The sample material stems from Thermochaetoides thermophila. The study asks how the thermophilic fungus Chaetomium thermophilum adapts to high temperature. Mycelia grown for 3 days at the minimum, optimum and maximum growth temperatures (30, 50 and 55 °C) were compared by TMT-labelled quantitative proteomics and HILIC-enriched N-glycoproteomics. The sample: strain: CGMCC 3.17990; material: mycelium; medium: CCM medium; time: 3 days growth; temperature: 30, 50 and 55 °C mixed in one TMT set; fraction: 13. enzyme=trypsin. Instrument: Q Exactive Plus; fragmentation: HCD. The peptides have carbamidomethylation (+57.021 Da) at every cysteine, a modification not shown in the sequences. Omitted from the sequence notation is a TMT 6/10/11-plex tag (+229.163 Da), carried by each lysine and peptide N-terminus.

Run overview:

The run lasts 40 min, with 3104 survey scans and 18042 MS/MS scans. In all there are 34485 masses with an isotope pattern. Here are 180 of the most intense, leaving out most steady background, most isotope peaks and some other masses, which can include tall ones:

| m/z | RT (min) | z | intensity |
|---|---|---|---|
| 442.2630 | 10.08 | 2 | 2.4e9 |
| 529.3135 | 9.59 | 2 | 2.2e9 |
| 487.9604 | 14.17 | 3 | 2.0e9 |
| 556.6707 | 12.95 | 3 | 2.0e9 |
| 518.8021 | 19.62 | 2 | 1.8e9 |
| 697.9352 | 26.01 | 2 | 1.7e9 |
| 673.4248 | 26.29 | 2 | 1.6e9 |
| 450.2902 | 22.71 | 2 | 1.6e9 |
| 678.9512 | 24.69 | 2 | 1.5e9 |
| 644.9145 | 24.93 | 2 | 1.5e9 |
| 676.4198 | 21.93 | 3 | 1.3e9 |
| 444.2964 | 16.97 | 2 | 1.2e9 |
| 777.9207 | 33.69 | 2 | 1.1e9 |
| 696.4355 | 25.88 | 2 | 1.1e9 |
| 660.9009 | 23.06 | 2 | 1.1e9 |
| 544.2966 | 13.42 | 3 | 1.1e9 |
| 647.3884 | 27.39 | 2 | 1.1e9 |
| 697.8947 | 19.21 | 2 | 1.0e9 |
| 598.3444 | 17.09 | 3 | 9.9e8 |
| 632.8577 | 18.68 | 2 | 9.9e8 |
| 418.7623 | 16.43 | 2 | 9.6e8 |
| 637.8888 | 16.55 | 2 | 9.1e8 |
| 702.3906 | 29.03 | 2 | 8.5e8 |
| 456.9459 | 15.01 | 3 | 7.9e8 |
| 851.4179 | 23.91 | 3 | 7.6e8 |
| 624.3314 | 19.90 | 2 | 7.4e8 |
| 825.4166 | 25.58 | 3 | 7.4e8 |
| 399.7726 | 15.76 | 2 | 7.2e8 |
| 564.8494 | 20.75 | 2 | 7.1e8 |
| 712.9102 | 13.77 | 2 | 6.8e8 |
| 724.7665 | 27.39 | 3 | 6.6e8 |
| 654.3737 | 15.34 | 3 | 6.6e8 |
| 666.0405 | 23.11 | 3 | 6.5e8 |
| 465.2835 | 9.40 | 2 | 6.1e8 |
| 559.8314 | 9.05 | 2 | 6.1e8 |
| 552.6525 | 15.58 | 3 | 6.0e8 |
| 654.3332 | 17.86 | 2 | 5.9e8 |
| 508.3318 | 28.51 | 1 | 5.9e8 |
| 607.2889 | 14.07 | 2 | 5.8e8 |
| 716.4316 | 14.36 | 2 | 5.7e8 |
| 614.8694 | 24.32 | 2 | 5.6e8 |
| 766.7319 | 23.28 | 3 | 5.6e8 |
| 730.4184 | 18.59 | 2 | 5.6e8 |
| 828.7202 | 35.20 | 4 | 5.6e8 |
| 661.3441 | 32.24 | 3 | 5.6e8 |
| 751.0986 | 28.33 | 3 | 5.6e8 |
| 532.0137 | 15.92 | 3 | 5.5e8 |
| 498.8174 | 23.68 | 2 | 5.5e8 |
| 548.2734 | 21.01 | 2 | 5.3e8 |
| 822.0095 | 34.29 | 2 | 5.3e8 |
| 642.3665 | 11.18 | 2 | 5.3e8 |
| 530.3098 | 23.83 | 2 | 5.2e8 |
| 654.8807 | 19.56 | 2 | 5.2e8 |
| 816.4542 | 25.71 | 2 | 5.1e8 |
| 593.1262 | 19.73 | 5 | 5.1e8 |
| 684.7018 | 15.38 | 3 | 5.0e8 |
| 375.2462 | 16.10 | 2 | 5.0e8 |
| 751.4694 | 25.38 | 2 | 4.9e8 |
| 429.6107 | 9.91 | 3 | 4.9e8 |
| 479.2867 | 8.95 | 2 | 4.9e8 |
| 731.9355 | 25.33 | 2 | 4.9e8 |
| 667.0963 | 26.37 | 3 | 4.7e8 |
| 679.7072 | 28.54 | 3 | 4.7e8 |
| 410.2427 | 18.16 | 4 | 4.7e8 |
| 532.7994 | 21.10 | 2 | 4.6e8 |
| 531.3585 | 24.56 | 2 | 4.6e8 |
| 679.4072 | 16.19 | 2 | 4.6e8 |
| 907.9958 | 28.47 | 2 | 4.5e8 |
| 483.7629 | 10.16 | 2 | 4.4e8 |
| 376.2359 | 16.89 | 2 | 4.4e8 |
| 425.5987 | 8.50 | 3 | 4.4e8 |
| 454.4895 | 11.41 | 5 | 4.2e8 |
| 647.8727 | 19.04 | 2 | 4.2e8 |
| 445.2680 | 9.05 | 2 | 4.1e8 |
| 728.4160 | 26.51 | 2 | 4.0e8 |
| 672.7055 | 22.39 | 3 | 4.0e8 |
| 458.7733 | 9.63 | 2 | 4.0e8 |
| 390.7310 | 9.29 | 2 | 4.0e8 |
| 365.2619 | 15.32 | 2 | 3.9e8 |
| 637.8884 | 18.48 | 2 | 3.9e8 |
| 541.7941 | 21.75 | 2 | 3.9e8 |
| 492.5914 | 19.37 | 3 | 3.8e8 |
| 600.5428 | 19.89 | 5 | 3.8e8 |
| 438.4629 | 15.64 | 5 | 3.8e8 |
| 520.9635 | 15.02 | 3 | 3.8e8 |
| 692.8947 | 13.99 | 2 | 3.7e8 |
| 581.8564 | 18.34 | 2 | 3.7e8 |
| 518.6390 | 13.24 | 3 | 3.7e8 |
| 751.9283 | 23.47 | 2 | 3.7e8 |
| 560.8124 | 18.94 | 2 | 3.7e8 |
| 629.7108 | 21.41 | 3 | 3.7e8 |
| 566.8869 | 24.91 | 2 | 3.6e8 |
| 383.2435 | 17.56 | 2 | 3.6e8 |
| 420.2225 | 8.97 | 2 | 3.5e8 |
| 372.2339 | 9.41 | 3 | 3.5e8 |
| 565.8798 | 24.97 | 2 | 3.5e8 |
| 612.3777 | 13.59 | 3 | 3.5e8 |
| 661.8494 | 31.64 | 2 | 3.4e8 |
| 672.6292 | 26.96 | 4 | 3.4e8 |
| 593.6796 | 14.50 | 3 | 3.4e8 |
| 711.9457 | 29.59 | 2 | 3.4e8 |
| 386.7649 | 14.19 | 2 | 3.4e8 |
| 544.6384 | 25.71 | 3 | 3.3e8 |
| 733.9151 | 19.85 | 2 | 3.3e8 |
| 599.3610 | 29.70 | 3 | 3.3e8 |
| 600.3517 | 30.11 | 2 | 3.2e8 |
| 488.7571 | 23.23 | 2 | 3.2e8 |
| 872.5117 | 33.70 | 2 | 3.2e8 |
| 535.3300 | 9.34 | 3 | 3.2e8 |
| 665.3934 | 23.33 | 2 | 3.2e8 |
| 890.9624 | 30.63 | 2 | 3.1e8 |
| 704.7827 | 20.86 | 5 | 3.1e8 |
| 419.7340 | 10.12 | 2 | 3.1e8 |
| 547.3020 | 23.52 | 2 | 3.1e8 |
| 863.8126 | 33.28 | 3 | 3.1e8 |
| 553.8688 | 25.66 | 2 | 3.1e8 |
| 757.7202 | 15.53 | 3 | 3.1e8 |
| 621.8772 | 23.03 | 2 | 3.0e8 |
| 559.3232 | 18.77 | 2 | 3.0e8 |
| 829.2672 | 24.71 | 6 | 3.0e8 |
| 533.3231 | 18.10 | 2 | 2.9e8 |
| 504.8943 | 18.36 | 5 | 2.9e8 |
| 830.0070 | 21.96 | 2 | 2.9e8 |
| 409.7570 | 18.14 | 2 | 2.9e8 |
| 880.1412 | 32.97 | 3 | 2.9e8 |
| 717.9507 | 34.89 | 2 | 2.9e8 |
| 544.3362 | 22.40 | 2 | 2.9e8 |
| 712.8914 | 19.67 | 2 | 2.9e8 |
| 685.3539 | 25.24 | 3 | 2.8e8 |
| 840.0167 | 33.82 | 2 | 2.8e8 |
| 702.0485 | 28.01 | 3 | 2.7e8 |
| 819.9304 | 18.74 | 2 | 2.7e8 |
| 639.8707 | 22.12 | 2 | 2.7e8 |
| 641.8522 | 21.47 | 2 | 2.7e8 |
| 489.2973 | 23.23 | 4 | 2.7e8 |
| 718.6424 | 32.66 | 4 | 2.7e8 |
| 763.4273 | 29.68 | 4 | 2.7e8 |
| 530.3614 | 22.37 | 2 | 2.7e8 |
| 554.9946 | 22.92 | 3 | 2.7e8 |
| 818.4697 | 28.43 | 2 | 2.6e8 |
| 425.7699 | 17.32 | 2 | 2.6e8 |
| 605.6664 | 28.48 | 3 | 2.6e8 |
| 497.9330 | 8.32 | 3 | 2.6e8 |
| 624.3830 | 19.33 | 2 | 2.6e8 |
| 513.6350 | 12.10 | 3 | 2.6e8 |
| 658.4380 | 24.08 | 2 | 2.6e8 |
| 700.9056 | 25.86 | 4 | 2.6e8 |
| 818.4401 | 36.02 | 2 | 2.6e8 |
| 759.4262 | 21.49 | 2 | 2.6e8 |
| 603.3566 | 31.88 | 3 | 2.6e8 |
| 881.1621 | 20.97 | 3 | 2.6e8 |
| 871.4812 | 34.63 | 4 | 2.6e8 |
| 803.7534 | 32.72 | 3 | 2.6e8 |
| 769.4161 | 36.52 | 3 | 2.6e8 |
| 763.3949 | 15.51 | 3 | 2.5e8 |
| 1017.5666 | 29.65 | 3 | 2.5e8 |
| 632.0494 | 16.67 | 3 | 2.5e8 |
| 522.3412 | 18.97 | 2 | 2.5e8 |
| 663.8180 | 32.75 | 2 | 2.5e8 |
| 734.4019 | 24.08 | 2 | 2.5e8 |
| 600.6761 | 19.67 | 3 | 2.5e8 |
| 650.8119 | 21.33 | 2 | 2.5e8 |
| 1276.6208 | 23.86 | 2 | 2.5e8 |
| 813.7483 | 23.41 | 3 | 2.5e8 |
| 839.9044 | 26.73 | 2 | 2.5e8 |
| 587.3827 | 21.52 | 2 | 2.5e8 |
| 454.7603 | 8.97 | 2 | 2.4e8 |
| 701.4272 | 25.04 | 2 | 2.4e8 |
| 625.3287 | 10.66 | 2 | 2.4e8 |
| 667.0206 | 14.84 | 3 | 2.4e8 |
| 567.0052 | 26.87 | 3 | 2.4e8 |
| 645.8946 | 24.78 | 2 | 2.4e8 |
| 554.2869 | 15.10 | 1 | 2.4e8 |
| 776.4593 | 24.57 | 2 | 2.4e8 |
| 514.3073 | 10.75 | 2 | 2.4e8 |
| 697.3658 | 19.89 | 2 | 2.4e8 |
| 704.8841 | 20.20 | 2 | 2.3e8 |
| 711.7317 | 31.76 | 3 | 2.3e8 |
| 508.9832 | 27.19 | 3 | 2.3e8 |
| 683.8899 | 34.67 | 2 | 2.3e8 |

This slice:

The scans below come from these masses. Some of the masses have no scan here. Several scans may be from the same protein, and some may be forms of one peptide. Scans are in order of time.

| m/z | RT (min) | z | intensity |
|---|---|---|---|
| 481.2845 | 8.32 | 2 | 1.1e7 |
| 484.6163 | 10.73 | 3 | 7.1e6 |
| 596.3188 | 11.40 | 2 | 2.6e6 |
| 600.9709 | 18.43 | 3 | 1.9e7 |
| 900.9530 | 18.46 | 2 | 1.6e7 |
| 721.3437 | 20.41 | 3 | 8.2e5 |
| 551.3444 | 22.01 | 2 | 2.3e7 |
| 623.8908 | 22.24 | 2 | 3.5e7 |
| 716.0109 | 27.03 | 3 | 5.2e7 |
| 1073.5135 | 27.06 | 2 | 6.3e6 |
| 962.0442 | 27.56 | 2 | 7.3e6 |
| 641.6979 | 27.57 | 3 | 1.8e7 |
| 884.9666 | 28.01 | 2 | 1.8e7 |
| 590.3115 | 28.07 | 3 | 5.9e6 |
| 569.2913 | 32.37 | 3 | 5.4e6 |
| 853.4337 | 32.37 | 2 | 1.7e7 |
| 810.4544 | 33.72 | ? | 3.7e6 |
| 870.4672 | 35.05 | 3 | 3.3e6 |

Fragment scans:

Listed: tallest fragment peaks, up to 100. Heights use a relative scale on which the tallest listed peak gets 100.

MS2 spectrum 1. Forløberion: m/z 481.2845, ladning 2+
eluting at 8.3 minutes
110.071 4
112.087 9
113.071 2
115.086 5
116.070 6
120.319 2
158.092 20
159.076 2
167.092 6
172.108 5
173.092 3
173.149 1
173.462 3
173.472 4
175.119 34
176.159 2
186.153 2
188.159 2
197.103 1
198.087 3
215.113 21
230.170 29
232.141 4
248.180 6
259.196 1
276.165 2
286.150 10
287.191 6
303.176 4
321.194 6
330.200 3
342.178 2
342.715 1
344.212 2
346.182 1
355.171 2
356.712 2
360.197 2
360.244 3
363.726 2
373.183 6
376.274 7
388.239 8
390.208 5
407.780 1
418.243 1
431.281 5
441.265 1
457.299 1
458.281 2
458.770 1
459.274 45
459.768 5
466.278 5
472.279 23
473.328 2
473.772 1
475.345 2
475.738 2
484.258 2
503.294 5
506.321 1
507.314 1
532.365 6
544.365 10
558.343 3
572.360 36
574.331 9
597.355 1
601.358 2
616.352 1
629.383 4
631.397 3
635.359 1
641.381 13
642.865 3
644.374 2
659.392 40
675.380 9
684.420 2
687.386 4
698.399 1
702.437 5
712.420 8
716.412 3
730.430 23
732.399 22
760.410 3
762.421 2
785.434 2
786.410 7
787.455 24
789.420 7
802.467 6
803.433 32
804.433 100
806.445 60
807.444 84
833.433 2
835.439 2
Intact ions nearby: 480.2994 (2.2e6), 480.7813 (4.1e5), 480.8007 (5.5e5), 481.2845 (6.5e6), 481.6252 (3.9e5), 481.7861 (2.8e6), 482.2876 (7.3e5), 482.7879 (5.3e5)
Assignments:
y1	175.119
y2	232.141
y3	303.176
y4	390.208
y5	503.294
y6	574.331
y7	675.380
b1	287.191
b2	388.239
b3	459.274
b4	572.360
b5	659.392
b6	730.430
b7	787.455
y1-17	158.092
y2-17	215.113
y3-17	286.150
y4-17	373.183
b3-18	441.265
b5-18	641.381
b6-18	712.420
a1	259.196
a2	360.244
a3	431.281
a4	544.365
a5	631.397
a6	702.437
p-18^2	472.279
internal-SA	159.076
internal-TA	173.092
imm(R-17)	112.087
whole tag	230.170
Peptide matches:
* GTAISAGR, very high
From: Putative pre-mRNA splicing factor (CTHT_0011550, G0S0X2, Chaetomium thermophilum)

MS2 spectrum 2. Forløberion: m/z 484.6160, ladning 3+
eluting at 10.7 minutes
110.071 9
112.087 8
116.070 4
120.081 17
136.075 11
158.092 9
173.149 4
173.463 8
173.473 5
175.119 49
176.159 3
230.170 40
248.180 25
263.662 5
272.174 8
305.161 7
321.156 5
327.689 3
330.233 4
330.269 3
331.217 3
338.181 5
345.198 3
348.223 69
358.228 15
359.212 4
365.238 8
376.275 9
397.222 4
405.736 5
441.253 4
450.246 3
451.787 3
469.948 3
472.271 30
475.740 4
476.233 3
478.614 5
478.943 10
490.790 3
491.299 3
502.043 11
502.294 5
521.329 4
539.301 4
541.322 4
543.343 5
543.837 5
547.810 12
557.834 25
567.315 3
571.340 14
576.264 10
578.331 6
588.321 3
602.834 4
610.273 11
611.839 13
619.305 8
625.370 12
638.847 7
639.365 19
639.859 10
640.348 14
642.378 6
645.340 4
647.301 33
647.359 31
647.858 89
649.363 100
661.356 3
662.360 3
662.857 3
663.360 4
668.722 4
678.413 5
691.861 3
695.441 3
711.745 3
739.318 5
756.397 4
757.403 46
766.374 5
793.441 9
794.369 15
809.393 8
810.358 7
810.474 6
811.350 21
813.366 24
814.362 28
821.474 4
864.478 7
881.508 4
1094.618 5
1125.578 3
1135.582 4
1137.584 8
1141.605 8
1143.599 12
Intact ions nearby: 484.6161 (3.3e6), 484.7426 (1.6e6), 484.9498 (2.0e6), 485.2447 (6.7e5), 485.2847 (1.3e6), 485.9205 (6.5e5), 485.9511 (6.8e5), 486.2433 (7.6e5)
Assignments:
y1	175.119
y2	338.181
y3	695.441
y3^2	348.223
y4^2	405.736
y5	881.508
y5^2	441.253
y6^2	490.790
y7	1094.618
y7^2	547.810
b1	358.228
b2	472.271
b3	571.340
b4	642.378
b5	757.403
b6^2	557.834
b7^2	639.365
y1-17	158.092
y2-17	321.156
y3-17	678.413
y4-17	793.441
y4-17^2	397.222
y5-17	864.478
y7-17^2	539.301
a1	330.233
a3	543.343
p-18^3	478.614
p-17^3	478.943
imm(R-17)	112.087
imm(Y)	136.075
whole tag	230.170
Peptide matches:
* QNVADKYR, very high
From: Putative pre-mRNA splicing factor (CTHT_0011550, G0S0X2, Chaetomium thermophilum)

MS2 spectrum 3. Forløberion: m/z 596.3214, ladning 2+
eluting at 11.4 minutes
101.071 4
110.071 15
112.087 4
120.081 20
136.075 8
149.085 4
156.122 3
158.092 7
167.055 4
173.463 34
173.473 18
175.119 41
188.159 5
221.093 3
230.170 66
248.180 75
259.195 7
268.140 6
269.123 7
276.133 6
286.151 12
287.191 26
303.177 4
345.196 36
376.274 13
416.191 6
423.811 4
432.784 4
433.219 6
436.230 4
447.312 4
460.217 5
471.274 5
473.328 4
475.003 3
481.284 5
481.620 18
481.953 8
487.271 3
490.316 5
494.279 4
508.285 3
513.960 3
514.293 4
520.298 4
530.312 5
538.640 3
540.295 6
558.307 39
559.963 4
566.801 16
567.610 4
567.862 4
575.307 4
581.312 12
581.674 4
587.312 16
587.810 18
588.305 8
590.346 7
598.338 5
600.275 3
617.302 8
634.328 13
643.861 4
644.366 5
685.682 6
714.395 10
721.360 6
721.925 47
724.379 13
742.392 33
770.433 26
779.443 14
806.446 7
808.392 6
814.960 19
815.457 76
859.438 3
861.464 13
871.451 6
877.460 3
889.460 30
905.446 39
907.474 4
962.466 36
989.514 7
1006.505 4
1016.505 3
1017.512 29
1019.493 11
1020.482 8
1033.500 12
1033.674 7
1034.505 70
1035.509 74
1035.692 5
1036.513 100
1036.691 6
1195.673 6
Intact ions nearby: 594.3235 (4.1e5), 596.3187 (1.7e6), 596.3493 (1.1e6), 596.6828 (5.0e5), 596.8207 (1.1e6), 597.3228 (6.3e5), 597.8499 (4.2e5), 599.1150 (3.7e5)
Assignments:
y1	175.119
y2	303.177
y5	634.328
y6	721.360
y7	808.392
y8	905.446
b1	287.191
b3	471.274
b4	558.307
b6	742.392
b7	889.460
b8	1017.512
y1-17	158.092
y2-17	286.151
y3-17	433.219
y5-17	617.302
b4-18	540.295
b6-18	724.379
b7-18	871.451
a1	259.195
a4	530.312
a6	714.395
a7	861.464
p-18^2	587.312
p-17^2	587.810
internal-PSFQ	460.217
imm(Q)	101.071
imm(R-17)	112.087
imm(F)	120.081
whole tag	230.170
Peptide matches:
* GPSSPSFQR, very high
From: chitin synthase (CTHT_0059710, G0SEU2, Chaetomium thermophilum)

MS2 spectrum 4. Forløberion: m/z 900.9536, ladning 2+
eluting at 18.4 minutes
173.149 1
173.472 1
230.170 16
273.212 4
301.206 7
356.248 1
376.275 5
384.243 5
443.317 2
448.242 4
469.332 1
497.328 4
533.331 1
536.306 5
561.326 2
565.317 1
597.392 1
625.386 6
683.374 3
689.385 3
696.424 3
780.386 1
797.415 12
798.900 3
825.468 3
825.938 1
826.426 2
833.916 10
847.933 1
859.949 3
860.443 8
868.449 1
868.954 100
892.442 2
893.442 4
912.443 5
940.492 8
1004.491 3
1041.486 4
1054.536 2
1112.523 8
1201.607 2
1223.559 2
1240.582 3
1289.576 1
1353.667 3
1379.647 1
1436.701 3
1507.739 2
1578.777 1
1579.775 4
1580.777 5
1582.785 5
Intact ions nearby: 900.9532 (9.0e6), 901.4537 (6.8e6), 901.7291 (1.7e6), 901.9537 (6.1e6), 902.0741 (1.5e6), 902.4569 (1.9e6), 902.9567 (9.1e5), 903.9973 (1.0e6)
Assignments:
y1	376.275
y2	536.306
y3	683.374
y4	797.415
y5	912.443
y6	1041.486
y7	1112.523
y8	1240.582
y9	1353.667
b1	301.206
b2	448.242
b3	561.326
b4	689.385
b7	1004.491
y4-17	780.386
y8-17	1223.559
y10-64	1436.701
b2-64	384.243
b3-64	497.328
b4-64	625.386
b5-64	696.424
b6-64	825.468
b7-64	940.492
b8-64	1054.536
b9-64	1201.607
a1	273.212
a3	533.331
p-64^2	868.954
p-17^2	892.442
whole tag	230.170
Peptide matches:
* AM(+15.99)LQAEDNFCK, very high
From: Dipeptidyl peptidase 3 (CTHT_0009590, G0S0D1, Chaetomium thermophilum)

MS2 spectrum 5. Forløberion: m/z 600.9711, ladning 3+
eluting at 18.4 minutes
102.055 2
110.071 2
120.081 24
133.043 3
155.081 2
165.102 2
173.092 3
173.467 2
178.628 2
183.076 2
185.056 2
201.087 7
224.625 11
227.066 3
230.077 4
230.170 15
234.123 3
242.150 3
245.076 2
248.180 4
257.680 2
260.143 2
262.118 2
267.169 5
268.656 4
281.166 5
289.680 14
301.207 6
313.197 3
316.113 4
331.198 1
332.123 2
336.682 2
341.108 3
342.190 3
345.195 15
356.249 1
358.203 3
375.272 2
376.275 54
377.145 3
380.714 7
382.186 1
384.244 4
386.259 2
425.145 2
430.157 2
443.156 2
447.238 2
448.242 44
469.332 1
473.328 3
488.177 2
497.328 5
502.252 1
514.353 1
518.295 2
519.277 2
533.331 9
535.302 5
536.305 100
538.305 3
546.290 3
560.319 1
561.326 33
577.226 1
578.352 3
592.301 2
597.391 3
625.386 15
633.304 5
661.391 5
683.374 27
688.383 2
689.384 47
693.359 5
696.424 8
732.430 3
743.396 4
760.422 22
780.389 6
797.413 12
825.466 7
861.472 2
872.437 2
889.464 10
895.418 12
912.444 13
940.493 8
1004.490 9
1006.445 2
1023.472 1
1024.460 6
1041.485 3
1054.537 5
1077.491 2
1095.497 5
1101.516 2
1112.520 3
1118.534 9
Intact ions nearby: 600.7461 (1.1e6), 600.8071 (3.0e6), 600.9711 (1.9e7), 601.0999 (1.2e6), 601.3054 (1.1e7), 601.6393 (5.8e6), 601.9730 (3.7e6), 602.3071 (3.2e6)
The same neutral mass as scan 4, at another charge and at about the same time. Shared peaks include that scan's b7, y1, y2, y3, y4, y5, y6 and y7.
Assignments:
y1	376.275
y2	536.305
y2^2	268.656
y3	683.374
y3^2	342.190
y4	797.413
y5	912.444
y6	1041.485
y7	1112.520
b1	301.207
b2	448.242
b3	561.326
b4	689.384
b5	760.422
b6	889.464
b7	1004.490
b8	1118.534
y2-18	518.295
y2-17	519.277
y2-17^2	260.143
y4-17	780.389
y5-17	895.418
y6-18	1023.472
y6-17	1024.460
y7-17	1095.497
b2-64	384.244
b3-64	497.328
b4-64	625.386
b5-64	696.424
b5-17	743.396
b6-64	825.466
b6-17	872.437
b7-64	940.493
b8-64	1054.537
b8-17	1101.516
a3	533.331
a4	661.391
a5	732.430
a6	861.472
internal-AE-28	173.092
internal-AE-18	183.076
internal-AE	201.087
internal-ED-18	227.066
internal-DN	230.077
internal-NF-28	234.123
internal-LQ	242.150
internal-ED	245.076
internal-NF	262.118
internal-AED	316.113
internal-DNF	377.145
internal-AEDN	430.157
imm(E)	102.055
imm(F)	120.081
imm(C(cam))	133.043
whole tag	230.170
Peptide matches:
* AM(+15.99)LQAEDNFCK, very high
From: Dipeptidyl peptidase 3 (CTHT_0009590, G0S0D1, Chaetomium thermophilum)

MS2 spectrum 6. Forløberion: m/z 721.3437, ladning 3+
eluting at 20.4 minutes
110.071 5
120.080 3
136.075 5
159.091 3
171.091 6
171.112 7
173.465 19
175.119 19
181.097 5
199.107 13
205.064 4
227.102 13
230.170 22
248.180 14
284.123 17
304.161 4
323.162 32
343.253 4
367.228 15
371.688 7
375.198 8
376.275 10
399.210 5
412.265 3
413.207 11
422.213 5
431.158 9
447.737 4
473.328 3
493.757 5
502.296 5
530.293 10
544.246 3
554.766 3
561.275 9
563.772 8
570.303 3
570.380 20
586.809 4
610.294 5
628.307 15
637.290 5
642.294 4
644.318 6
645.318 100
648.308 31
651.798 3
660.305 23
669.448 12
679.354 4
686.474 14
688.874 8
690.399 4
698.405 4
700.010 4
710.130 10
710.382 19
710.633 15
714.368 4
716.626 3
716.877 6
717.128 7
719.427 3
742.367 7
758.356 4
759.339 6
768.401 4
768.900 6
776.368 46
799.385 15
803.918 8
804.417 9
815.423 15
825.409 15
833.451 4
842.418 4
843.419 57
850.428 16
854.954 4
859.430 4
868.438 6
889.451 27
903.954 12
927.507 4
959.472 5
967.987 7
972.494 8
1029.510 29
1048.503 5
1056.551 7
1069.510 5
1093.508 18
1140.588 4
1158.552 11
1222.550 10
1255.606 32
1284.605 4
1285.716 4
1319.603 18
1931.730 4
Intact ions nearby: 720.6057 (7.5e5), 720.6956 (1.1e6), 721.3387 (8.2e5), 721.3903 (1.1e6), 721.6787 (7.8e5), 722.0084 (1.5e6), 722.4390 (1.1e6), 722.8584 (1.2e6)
Assignments:
y1	175.119
y2	304.161
y3	375.198
y4	561.275
y5	648.308
y6	776.368
y7	889.451
y9	1093.508
y10	1222.550
y11	1319.603
y11^2	660.305
b1	367.228
b2	530.293
b3	645.318
b3^2	323.162
b4	742.367
b4^2	371.688
b5	843.419
b5^2	422.213
b7	1069.510
b8^2	563.772
b9^2	637.290
y4-17	544.246
y6-18	758.356
y6-17	759.339
y8-64	972.494
y9-64	1029.510
y10-64	1158.552
y11-64	1255.606
y11-64^2	628.307
y11-17^2	651.798
b5-18	825.409
b5-18^2	413.207
b8-18^2	554.766
a2	502.296
a5	815.423
p-64^3	700.010
internal-PT-28	171.112
internal-PT-18	181.097
internal-PT	199.107
internal-GM(+15.99)	205.064
internal-PE	227.102
internal-PEG	284.123
internal-PEGM(+15.99)	431.158
imm(H)	110.071
imm(Y)	136.075
imm(W)	159.091
whole tag	230.170
Peptide matches:
* HYDPTPEGM(+15.99)IQSWAER, very high
From: Dipeptidyl peptidase 3 (CTHT_0009590, G0S0D1, Chaetomium thermophilum)

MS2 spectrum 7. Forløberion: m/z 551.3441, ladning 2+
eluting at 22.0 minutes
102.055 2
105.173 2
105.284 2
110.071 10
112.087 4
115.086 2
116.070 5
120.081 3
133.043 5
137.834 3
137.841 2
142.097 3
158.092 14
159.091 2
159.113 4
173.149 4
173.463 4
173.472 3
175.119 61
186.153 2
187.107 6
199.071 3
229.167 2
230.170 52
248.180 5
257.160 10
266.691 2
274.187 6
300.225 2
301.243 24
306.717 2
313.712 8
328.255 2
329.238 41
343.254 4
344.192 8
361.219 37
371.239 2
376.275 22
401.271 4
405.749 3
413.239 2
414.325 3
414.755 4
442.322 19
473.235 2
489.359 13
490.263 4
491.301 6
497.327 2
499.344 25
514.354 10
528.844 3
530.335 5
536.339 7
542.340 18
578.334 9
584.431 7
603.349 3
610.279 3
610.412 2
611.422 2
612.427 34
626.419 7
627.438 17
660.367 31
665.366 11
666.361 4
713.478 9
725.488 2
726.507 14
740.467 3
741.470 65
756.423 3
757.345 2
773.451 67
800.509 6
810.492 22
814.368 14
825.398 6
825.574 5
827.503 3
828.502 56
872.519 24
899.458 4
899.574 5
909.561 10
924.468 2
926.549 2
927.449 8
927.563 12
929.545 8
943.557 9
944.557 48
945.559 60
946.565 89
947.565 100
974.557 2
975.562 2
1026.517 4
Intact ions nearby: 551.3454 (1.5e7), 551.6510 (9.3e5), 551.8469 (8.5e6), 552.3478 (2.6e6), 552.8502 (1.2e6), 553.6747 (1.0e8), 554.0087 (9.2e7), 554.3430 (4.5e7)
Assignments:
y1	175.119
y2	274.187
y3	361.219
y4	490.263
y5	603.349
y6	660.367
y7	773.451
b1	329.238
b2	442.322
b3	499.344
b4	612.427
b5	741.470
b6	828.502
b7	927.563
y1-17	158.092
y2-17	257.160
y3-17	344.192
y4-17	473.235
y7-17	756.423
b6-18	810.492
b7-18	909.561
a1	301.243
a2	414.325
a4	584.431
a5	713.478
a6	800.509
a7	899.574
p-18^2	542.340
internal-SV-28	159.113
internal-SV	187.107
internal-LGLE	413.239
imm(E)	102.055
imm(R-17)	112.087
whole tag	230.170
Peptide matches:
* VLGLESVR, very high
From: GST N-terminal domain-containing protein (CTHT_0061770, G0SFE6, Chaetomium thermophilum)

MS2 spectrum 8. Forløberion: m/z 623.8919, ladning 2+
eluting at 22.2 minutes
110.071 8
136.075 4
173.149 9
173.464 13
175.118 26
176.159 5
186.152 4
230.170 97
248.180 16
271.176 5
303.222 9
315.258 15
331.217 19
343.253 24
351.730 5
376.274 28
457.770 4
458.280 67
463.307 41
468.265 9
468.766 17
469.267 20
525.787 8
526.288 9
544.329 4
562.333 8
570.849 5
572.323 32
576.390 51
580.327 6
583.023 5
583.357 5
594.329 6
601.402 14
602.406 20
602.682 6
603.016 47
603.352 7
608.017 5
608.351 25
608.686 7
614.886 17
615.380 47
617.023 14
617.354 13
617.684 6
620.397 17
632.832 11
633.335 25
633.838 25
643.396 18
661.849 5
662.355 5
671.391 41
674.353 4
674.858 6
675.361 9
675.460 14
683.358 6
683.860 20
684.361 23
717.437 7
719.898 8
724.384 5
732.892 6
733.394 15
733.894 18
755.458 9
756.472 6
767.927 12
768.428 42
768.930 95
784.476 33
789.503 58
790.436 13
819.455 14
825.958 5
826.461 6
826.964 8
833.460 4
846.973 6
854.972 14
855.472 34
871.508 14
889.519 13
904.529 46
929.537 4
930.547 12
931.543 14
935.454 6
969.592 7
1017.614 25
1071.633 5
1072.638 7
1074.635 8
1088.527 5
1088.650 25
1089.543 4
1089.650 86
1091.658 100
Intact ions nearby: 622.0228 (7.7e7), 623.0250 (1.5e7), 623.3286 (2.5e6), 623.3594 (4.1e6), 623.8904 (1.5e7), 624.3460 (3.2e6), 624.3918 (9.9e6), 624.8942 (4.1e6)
Assignments:
y1	376.274
y2	463.307
y3	576.390
y4	675.460
y5	789.503
y6	904.529
b1	343.253
b2	458.280
b3	572.323
b4	671.391
b5	784.476
b6	871.508
a1	315.258
a3	544.329
a4	643.396
p-18^2	614.886
p-17^2	615.380
whole tag	230.170
Peptide matches:
* LN(+0.98)NVLSK, very high
From: Dihydrolipoamide acetyltransferase component of pyruvate dehydrogenase complex (CTHT_0009610, G0S0D3, Chaetomium thermophilum)

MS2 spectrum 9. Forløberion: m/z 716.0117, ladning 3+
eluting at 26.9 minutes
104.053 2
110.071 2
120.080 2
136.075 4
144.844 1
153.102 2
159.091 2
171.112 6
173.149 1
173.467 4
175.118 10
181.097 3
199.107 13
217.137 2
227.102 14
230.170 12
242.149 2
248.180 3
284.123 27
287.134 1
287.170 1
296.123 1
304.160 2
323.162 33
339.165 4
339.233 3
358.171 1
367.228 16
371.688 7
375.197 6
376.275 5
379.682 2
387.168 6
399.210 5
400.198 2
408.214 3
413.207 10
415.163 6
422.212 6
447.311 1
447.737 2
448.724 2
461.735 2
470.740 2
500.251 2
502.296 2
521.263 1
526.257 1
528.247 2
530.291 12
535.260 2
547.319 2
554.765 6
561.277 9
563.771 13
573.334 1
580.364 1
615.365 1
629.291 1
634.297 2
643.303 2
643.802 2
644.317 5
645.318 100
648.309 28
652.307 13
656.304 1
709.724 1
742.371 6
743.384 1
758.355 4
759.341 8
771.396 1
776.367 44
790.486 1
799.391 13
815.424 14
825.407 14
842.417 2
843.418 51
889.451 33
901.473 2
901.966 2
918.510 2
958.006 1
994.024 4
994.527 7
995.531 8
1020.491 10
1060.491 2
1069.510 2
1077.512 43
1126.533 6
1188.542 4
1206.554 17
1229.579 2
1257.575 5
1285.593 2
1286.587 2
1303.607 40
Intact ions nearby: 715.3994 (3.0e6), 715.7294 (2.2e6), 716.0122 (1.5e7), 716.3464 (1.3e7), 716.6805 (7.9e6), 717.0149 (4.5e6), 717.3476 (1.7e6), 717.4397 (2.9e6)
Relative to scan 6, this peptide measures about 16.00 Da lighter. Recurring here: scan 6's b8^2, y1, y2, y3, y4, y5, y6 and y7. Moved by the same mass, divided by the ion's charge: that scan's b9^2 to 629.291, y9 to 1077.512, y10 to 1206.554, y11 to 1303.607, y11^2 to 652.307.
Assignments:
y1	175.118
y2	304.160
y3	375.197
y4	561.277
y5	648.309
y6	776.367
y7	889.451
y8	1020.491
y9	1077.512
y10	1206.554
y11	1303.607
y11^2	652.307
b1	367.228
b2	530.291
b3	645.318
b3^2	323.162
b4	742.371
b4^2	371.688
b5	843.418
b5^2	422.212
b6^2	470.740
b7	1069.510
b7^2	535.260
b8	1126.533
b8^2	563.771
b9	1257.575
b9^2	629.291
y2-17	287.134
y3-17	358.171
y6-18	758.355
y6-17	759.341
y6-18^2	379.682
y9-17	1060.491
y10-18	1188.542
y11-18	1285.593
y11-17	1286.587
y11-18^2	643.303
b5-18	825.407
b5-18^2	413.207
b6-18^2	461.735
b7-18^2	526.257
b8-18^2	554.765
a1	339.233
a2	502.296
a5	815.424
a9	1229.579
internal-PT-28	171.112
internal-PT-18	181.097
internal-PT	199.107
internal-PE	227.102
internal-IQ	242.149
internal-PEG	284.123
internal-WAE	387.168
internal-PEGM	415.163
internal-PEGMI	528.247
internal-PEGMIQ	656.304
imm(M)	104.053
imm(H)	110.071
imm(Y)	136.075
imm(W)	159.091
whole tag	230.170
y11-18^2+i	643.802
Peptide matches:
* HYDPTPEGMIQSWAER, very high
From: Dipeptidyl peptidase 3 (CTHT_0009590, G0S0D1, Chaetomium thermophilum)

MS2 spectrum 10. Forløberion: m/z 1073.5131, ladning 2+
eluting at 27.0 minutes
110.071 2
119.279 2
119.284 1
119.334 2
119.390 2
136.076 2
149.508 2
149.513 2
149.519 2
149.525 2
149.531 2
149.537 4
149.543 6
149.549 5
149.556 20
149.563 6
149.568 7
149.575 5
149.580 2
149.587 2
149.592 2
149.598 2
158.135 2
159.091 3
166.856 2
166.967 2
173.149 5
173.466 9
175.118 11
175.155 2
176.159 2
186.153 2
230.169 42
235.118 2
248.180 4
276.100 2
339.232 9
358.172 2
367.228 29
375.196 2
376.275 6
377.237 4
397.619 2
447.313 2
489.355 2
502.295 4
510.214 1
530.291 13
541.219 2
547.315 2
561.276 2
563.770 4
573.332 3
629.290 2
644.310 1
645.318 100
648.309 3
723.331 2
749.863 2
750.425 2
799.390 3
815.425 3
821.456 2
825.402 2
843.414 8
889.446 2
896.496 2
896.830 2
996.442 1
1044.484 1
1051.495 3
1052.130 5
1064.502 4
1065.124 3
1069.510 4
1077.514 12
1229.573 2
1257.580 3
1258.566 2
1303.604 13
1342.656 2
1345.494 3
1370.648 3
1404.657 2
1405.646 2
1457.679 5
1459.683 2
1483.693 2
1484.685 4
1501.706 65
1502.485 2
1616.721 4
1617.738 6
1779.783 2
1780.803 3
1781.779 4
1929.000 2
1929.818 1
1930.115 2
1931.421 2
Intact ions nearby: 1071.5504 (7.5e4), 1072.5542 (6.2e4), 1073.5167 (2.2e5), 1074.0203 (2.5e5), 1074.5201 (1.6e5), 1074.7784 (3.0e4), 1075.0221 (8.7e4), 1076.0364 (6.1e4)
The same neutral mass as scan 9, in a different charge state and at about the same time. The peaks in common include that scan's b9^2, y1, y3, y4, y5, y7, y9 and y11.
Assignments:
y1	175.118
y3	375.196
y4	561.276
y5	648.309
y7	889.446
y9	1077.514
y11	1303.604
y12	1404.657
y13	1501.706
y14	1616.721
y15	1779.783
b1	367.228
b2	530.291
b3	645.318
b5	843.414
b7	1069.510
b8^2	563.770
b9	1257.580
b9^2	629.290
b10	1370.648
b11^2	749.863
y3-17	358.172
y13-18	1483.693
y13-17	1484.685
b5-18	825.402
b7-18	1051.495
a1	339.232
a2	502.295
a5	815.425
a9	1229.573
a10	1342.656
p-18^2	1064.502
imm(H)	110.071
imm(Y)	136.076
imm(W)	159.091
whole tag	230.169
y14+i	1617.738
Peptide matches:
* HYDPTPEGMIQSWAER, very high
From: Dipeptidyl peptidase 3 (CTHT_0009590, G0S0D1, Chaetomium thermophilum)

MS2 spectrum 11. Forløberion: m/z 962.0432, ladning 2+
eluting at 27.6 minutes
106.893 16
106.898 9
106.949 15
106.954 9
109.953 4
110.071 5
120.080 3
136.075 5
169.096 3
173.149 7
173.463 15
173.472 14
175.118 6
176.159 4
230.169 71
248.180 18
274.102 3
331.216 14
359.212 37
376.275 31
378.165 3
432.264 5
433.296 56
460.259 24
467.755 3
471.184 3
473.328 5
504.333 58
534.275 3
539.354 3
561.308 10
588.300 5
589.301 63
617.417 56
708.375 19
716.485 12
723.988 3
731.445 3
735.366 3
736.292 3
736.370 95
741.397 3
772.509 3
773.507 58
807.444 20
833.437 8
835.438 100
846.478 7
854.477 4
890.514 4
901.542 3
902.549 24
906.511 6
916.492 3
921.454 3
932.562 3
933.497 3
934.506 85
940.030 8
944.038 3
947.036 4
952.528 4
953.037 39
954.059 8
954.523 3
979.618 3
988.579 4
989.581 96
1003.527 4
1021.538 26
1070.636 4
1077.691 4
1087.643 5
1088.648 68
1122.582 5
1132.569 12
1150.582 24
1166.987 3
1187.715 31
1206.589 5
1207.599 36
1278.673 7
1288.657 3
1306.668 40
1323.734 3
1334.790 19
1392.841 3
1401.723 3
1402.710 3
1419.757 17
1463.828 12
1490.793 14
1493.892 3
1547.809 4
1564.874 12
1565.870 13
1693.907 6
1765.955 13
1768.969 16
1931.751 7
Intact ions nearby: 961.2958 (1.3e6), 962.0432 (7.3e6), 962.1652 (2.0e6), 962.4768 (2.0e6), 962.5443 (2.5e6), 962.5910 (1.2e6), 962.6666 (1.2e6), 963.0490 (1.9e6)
Assignments:
y1	376.275
y2	433.296
y3	504.333
y4	617.417
y5	716.485
y6	773.507
y7	902.549
y8	989.581
y9	1088.648
y10	1187.715
y11	1334.790
y12	1463.828
y13	1564.874
b1	359.212
b2	460.259
b3	589.301
b4	736.370
b5	835.438
b6	934.506
b7	1021.538
b8	1150.582
b9	1207.599
b10	1306.668
b11	1419.757
b12	1490.793
b13	1547.809
y9-18	1070.636
b6-18	916.492
b7-18	1003.527
b8-18	1132.569
b10-18	1288.657
a1	331.216
a2	432.264
a3	561.308
a4	708.375
a5	807.444
a6	906.511
a8	1122.582
a10	1278.673
p-18^2	953.037
internal-SEG	274.102
internal-TEF	378.165
imm(F)	120.080
whole tag	230.169
y13+i	1565.870
Peptide matches:
* ETEFVVSEGVLAGK, very high
From: Dipeptidyl peptidase 3 (CTHT_0009590, G0S0D1, Chaetomium thermophilum)

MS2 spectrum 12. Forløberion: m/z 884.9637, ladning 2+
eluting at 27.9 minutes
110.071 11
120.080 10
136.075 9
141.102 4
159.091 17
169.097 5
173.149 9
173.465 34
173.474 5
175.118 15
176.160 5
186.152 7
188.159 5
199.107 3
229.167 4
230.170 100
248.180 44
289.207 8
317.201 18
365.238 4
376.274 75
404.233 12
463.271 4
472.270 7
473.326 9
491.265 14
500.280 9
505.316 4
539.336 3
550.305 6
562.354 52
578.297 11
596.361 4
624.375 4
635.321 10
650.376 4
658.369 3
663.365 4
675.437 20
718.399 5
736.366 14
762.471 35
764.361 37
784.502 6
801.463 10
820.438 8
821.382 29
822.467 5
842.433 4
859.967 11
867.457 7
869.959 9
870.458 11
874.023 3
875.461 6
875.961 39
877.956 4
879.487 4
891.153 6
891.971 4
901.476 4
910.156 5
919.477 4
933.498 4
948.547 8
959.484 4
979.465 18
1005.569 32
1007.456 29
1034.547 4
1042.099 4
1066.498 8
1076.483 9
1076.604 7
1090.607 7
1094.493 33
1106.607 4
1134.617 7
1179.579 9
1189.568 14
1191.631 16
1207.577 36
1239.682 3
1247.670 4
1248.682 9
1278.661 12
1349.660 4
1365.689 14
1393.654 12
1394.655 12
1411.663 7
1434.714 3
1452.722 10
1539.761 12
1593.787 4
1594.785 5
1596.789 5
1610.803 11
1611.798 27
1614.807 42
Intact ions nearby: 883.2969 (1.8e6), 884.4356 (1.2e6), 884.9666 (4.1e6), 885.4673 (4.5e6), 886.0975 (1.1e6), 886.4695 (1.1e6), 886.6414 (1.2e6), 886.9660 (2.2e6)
Assignments:
y1	376.274
y2	562.354
y3	675.437
y4	762.471
y5	948.547
y6	1005.569
y7	1134.617
y8	1191.631
y9	1278.661
y10	1365.689
y11	1452.722
b1	317.201
b2	404.233
b3	491.265
b4	578.297
b5	635.321
b6	764.361
b7	821.382
b8	1007.456
b9	1094.493
b10	1207.577
b11	1393.654
y11-18	1434.714
b9-18	1076.483
b10-18	1189.568
a1	289.207
a3	463.271
a4	550.305
a6	736.366
a8	979.465
a9	1066.498
a10	1179.579
p-18^2	875.961
imm(W)	159.091
whole tag	230.170
b11+i	1394.655
Peptide matches:
* SSSSGEGWSLWK, very high
From: Cytochrome c oxidase assembly-like protein (CTHT_0045520, G0S9E1, Chaetomium thermophilum)

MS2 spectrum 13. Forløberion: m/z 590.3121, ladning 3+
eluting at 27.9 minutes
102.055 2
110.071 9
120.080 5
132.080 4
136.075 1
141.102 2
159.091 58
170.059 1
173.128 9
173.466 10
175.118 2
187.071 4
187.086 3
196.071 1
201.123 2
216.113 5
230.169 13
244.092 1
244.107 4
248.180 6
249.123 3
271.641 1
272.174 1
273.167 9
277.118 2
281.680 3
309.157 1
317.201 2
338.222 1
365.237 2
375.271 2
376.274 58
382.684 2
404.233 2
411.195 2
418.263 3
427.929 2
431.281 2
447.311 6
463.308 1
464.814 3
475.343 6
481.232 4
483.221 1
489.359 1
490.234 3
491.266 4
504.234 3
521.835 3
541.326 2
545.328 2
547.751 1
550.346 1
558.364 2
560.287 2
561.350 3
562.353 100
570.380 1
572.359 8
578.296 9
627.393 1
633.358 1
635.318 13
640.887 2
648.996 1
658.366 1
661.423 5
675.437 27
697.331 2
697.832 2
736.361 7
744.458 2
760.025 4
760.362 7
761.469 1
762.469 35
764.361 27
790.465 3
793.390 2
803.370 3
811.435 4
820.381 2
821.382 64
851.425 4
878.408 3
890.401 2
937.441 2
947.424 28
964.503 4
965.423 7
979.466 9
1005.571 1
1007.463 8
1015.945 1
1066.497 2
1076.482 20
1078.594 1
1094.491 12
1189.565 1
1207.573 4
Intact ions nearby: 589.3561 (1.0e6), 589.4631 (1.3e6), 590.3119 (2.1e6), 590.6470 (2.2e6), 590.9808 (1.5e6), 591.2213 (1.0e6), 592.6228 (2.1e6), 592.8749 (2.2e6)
The same neutral mass as scan 12, at another charge and at about the same time. Recurring here: that scan's b8, b9, b10, y1, y2, y3, y4 and y6.
Assignments:
y1	376.274
y2	562.353
y2^2	281.680
y3	675.437
y3^2	338.222
y4	762.469
y6	1005.571
b1	317.201
b2	404.233
b3	491.266
b4	578.296
b5	635.318
b6	764.361
b7	821.382
b8	1007.463
b9	1094.491
b10	1207.573
y2-17	545.328
y2-17^2	273.167
y4-18	744.458
b4-18	560.287
b7-18	803.370
b9-18	1076.482
b10-18	1189.565
a6	736.361
a7	793.390
a8	979.466
a9	1066.497
internal-SL-28	173.128
internal-GE	187.071
internal-SL	201.123
internal-GW-28	216.113
internal-GEG	244.092
internal-GW	244.107
imm(E)	102.055
imm(W)	159.091
whole tag	230.169
Peptide matches:
* SSSSGEGWSLWK, very high
From: Cytochrome c oxidase assembly-like protein (CTHT_0045520, G0S9E1, Chaetomium thermophilum)

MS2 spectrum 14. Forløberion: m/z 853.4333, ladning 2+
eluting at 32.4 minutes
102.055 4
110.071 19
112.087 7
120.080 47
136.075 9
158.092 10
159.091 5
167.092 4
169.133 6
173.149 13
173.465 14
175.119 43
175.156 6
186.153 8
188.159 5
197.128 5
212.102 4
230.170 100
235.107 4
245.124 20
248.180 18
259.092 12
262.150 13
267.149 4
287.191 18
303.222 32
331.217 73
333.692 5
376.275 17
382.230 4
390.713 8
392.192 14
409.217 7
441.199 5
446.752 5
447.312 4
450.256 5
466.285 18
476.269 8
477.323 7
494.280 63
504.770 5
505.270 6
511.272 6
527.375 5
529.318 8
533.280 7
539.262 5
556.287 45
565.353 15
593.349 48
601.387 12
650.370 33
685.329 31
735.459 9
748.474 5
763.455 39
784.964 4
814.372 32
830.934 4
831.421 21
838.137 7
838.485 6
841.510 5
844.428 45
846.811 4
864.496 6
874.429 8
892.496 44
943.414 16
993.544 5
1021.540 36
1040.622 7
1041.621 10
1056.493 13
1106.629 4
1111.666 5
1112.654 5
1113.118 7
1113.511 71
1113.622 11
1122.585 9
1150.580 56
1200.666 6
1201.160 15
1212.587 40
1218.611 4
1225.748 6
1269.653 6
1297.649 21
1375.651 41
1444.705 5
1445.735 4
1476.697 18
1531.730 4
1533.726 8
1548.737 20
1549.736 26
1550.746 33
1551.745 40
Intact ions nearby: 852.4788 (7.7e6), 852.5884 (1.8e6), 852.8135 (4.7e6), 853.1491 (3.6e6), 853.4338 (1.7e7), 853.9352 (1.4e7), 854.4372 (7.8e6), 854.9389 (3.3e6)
Assignments:
y1	175.119
y2	262.150
y3	409.217
y4	556.287
y5	685.329
y6	814.372
y7	943.414
y8	1056.493
y9	1113.511
y10	1212.587
y11	1375.651
b1	331.217
b2	494.280
b3	593.349
b4	650.370
b5	763.455
b6	892.496
b7	1021.540
b8	1150.580
b9	1297.649
b10	1444.705
y1-17	158.092
y2-17	245.124
y3-17	392.192
y4-17	539.262
b2-18	476.269
a1	303.222
a2	466.285
a3	565.353
a5	735.459
a6	864.496
a7	993.544
a8	1122.585
a9	1269.653
p-18^2	844.428
internal-FS	235.107
internal-EE	259.092
imm(E)	102.055
imm(R-17)	112.087
imm(F)	120.080
imm(Y)	136.075
whole tag	230.170
Peptide matches:
* TYVGLEEEFFSR, very high
From: GST N-terminal domain-containing protein (CTHT_0061770, G0SFE6, Chaetomium thermophilum)
Looks chimeric with: TPTESEITEILAPWRPQK/3 at m/z 852.15, with y1 376.275, b3 529.318, y3 601.387, b6 874.429, y6 1040.622

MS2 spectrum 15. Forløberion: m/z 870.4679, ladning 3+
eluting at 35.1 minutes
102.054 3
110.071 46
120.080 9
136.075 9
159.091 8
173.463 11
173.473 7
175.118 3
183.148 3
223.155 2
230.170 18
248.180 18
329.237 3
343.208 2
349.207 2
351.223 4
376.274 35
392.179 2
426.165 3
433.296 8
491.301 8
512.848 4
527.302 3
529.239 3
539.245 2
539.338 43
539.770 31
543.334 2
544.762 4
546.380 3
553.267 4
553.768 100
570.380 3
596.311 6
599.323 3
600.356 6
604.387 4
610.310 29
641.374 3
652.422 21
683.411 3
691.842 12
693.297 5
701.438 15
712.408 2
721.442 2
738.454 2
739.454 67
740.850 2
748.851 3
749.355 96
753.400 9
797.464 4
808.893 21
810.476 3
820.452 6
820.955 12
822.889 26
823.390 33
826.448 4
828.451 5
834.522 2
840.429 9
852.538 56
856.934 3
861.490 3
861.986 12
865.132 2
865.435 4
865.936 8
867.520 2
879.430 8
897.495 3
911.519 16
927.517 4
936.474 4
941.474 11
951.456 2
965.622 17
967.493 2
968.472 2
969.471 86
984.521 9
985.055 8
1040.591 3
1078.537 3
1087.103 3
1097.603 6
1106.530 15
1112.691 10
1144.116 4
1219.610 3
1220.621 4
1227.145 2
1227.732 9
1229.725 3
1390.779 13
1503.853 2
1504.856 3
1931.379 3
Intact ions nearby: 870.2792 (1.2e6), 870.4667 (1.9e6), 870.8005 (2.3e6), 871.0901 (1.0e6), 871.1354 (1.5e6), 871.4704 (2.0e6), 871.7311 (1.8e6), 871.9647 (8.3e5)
Assignments:
y1	376.274
y2	539.338
y3	652.422
y4	739.454
y5	852.538
y6	965.622
y7	1112.691
y9	1390.779
y10	1503.853
b3	527.302
b5	753.400
b6	840.429
b7	969.471
b8	1106.530
b8^2	553.768
b9	1219.610
b9^2	610.310
b10^2	691.842
b11^2	749.355
b12^2	822.889
b13^2	879.430
y4-18	721.442
y5-18	834.522
y14-18^2	984.521
b7-18	951.456
b8-18^2	544.762
a7	941.474
a8	1078.537
internal-IYD	392.179
internal-YDF	426.165
internal-HIYD	529.239
internal-IYDF	539.245
imm(E)	102.054
imm(H)	110.071
imm(F)	120.080
imm(Y)	136.075
whole tag	230.170
b12^2+i	823.390
b9+i	1220.621
y10+i	1504.856
Peptide matches:
* Q(-17.03)VSPESEHIYDFILSLYK, moderate
From: Dipeptidyl peptidase 3 (CTHT_0009590, G0S0D1, Chaetomium thermophilum), if the peptide is right

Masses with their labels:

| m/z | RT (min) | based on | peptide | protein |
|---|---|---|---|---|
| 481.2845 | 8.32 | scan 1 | GTAISAGR | Putative pre-mRNA splicing factor (G0S0X2) |
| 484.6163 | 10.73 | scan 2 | QNVADKYR | Putative pre-mRNA splicing factor (G0S0X2) |
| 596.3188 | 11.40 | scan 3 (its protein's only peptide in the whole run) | GPSSPSFQR | chitin synthase (G0SEU2) (rests on one peptide) |
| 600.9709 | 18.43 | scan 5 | AM(+15.99)LQAEDNFCK | Dipeptidyl peptidase 3 (G0S0D1) |
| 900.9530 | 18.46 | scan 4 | AM(+15.99)LQAEDNFCK | Dipeptidyl peptidase 3 (G0S0D1) |
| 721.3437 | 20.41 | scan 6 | HYDPTPEGM(+15.99)IQSWAER | Dipeptidyl peptidase 3 (G0S0D1) |
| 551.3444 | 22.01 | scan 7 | VLGLESVR | GST N-terminal domain-containing protein (G0SFE6) |
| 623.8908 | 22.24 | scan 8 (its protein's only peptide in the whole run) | LN(+0.98)NVLSK | Dihydrolipoamide acetyltransferase component of pyruvate dehydrogenase complex (G0S0D3) (rests on one peptide) |
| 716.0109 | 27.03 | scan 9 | HYDPTPEGMIQSWAER | Dipeptidyl peptidase 3 (G0S0D1) |
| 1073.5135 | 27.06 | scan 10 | HYDPTPEGMIQSWAER | Dipeptidyl peptidase 3 (G0S0D1) |
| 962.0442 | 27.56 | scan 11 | ETEFVVSEGVLAGK | Dipeptidyl peptidase 3 (G0S0D1) |
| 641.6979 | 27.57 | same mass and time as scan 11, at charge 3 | ETEFVVSEGVLAGK | Dipeptidyl peptidase 3 (G0S0D1) |
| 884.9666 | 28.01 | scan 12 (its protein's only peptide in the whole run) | SSSSGEGWSLWK | Cytochrome c oxidase assembly-like protein (G0S9E1) (rests on one peptide) |
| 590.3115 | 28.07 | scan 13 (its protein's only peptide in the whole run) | SSSSGEGWSLWK | Cytochrome c oxidase assembly-like protein (G0S9E1) (rests on one peptide) |
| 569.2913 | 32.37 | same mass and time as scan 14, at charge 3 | TYVGLEEEFFSR | GST N-terminal domain-containing protein (G0SFE6) |
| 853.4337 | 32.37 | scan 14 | TYVGLEEEFFSR | GST N-terminal domain-containing protein (G0SFE6) |
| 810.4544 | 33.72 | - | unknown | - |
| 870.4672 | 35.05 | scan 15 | Q(-17.03)VSPESEHIYDFILSLYK (uncertain) | Dipeptidyl peptidase 3 (G0S0D1), if the peptide is right |

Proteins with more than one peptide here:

- Scans 1 and 2: 2 peptides of Putative pre-mRNA splicing factor (CTHT_0011550, G0S0X2, Chaetomium thermophilum). These scans cover residues 93-100 and 213-220 of its 534 residues.
- Scans 4, 5, 6, 9, 10 and 11: 3 peptides of Dipeptidyl peptidase 3 (CTHT_0009590, G0S0D1, Chaetomium thermophilum). These scans cover residues 228-241, 582-592 and 690-705 of its 717 residues. Scan 15 may belong here too.
- Scans 7 and 14: 2 peptides of GST N-terminal domain-containing protein (CTHT_0061770, G0SFE6, Chaetomium thermophilum). These scans cover residues 519-530 and 539-546 of its 581 residues.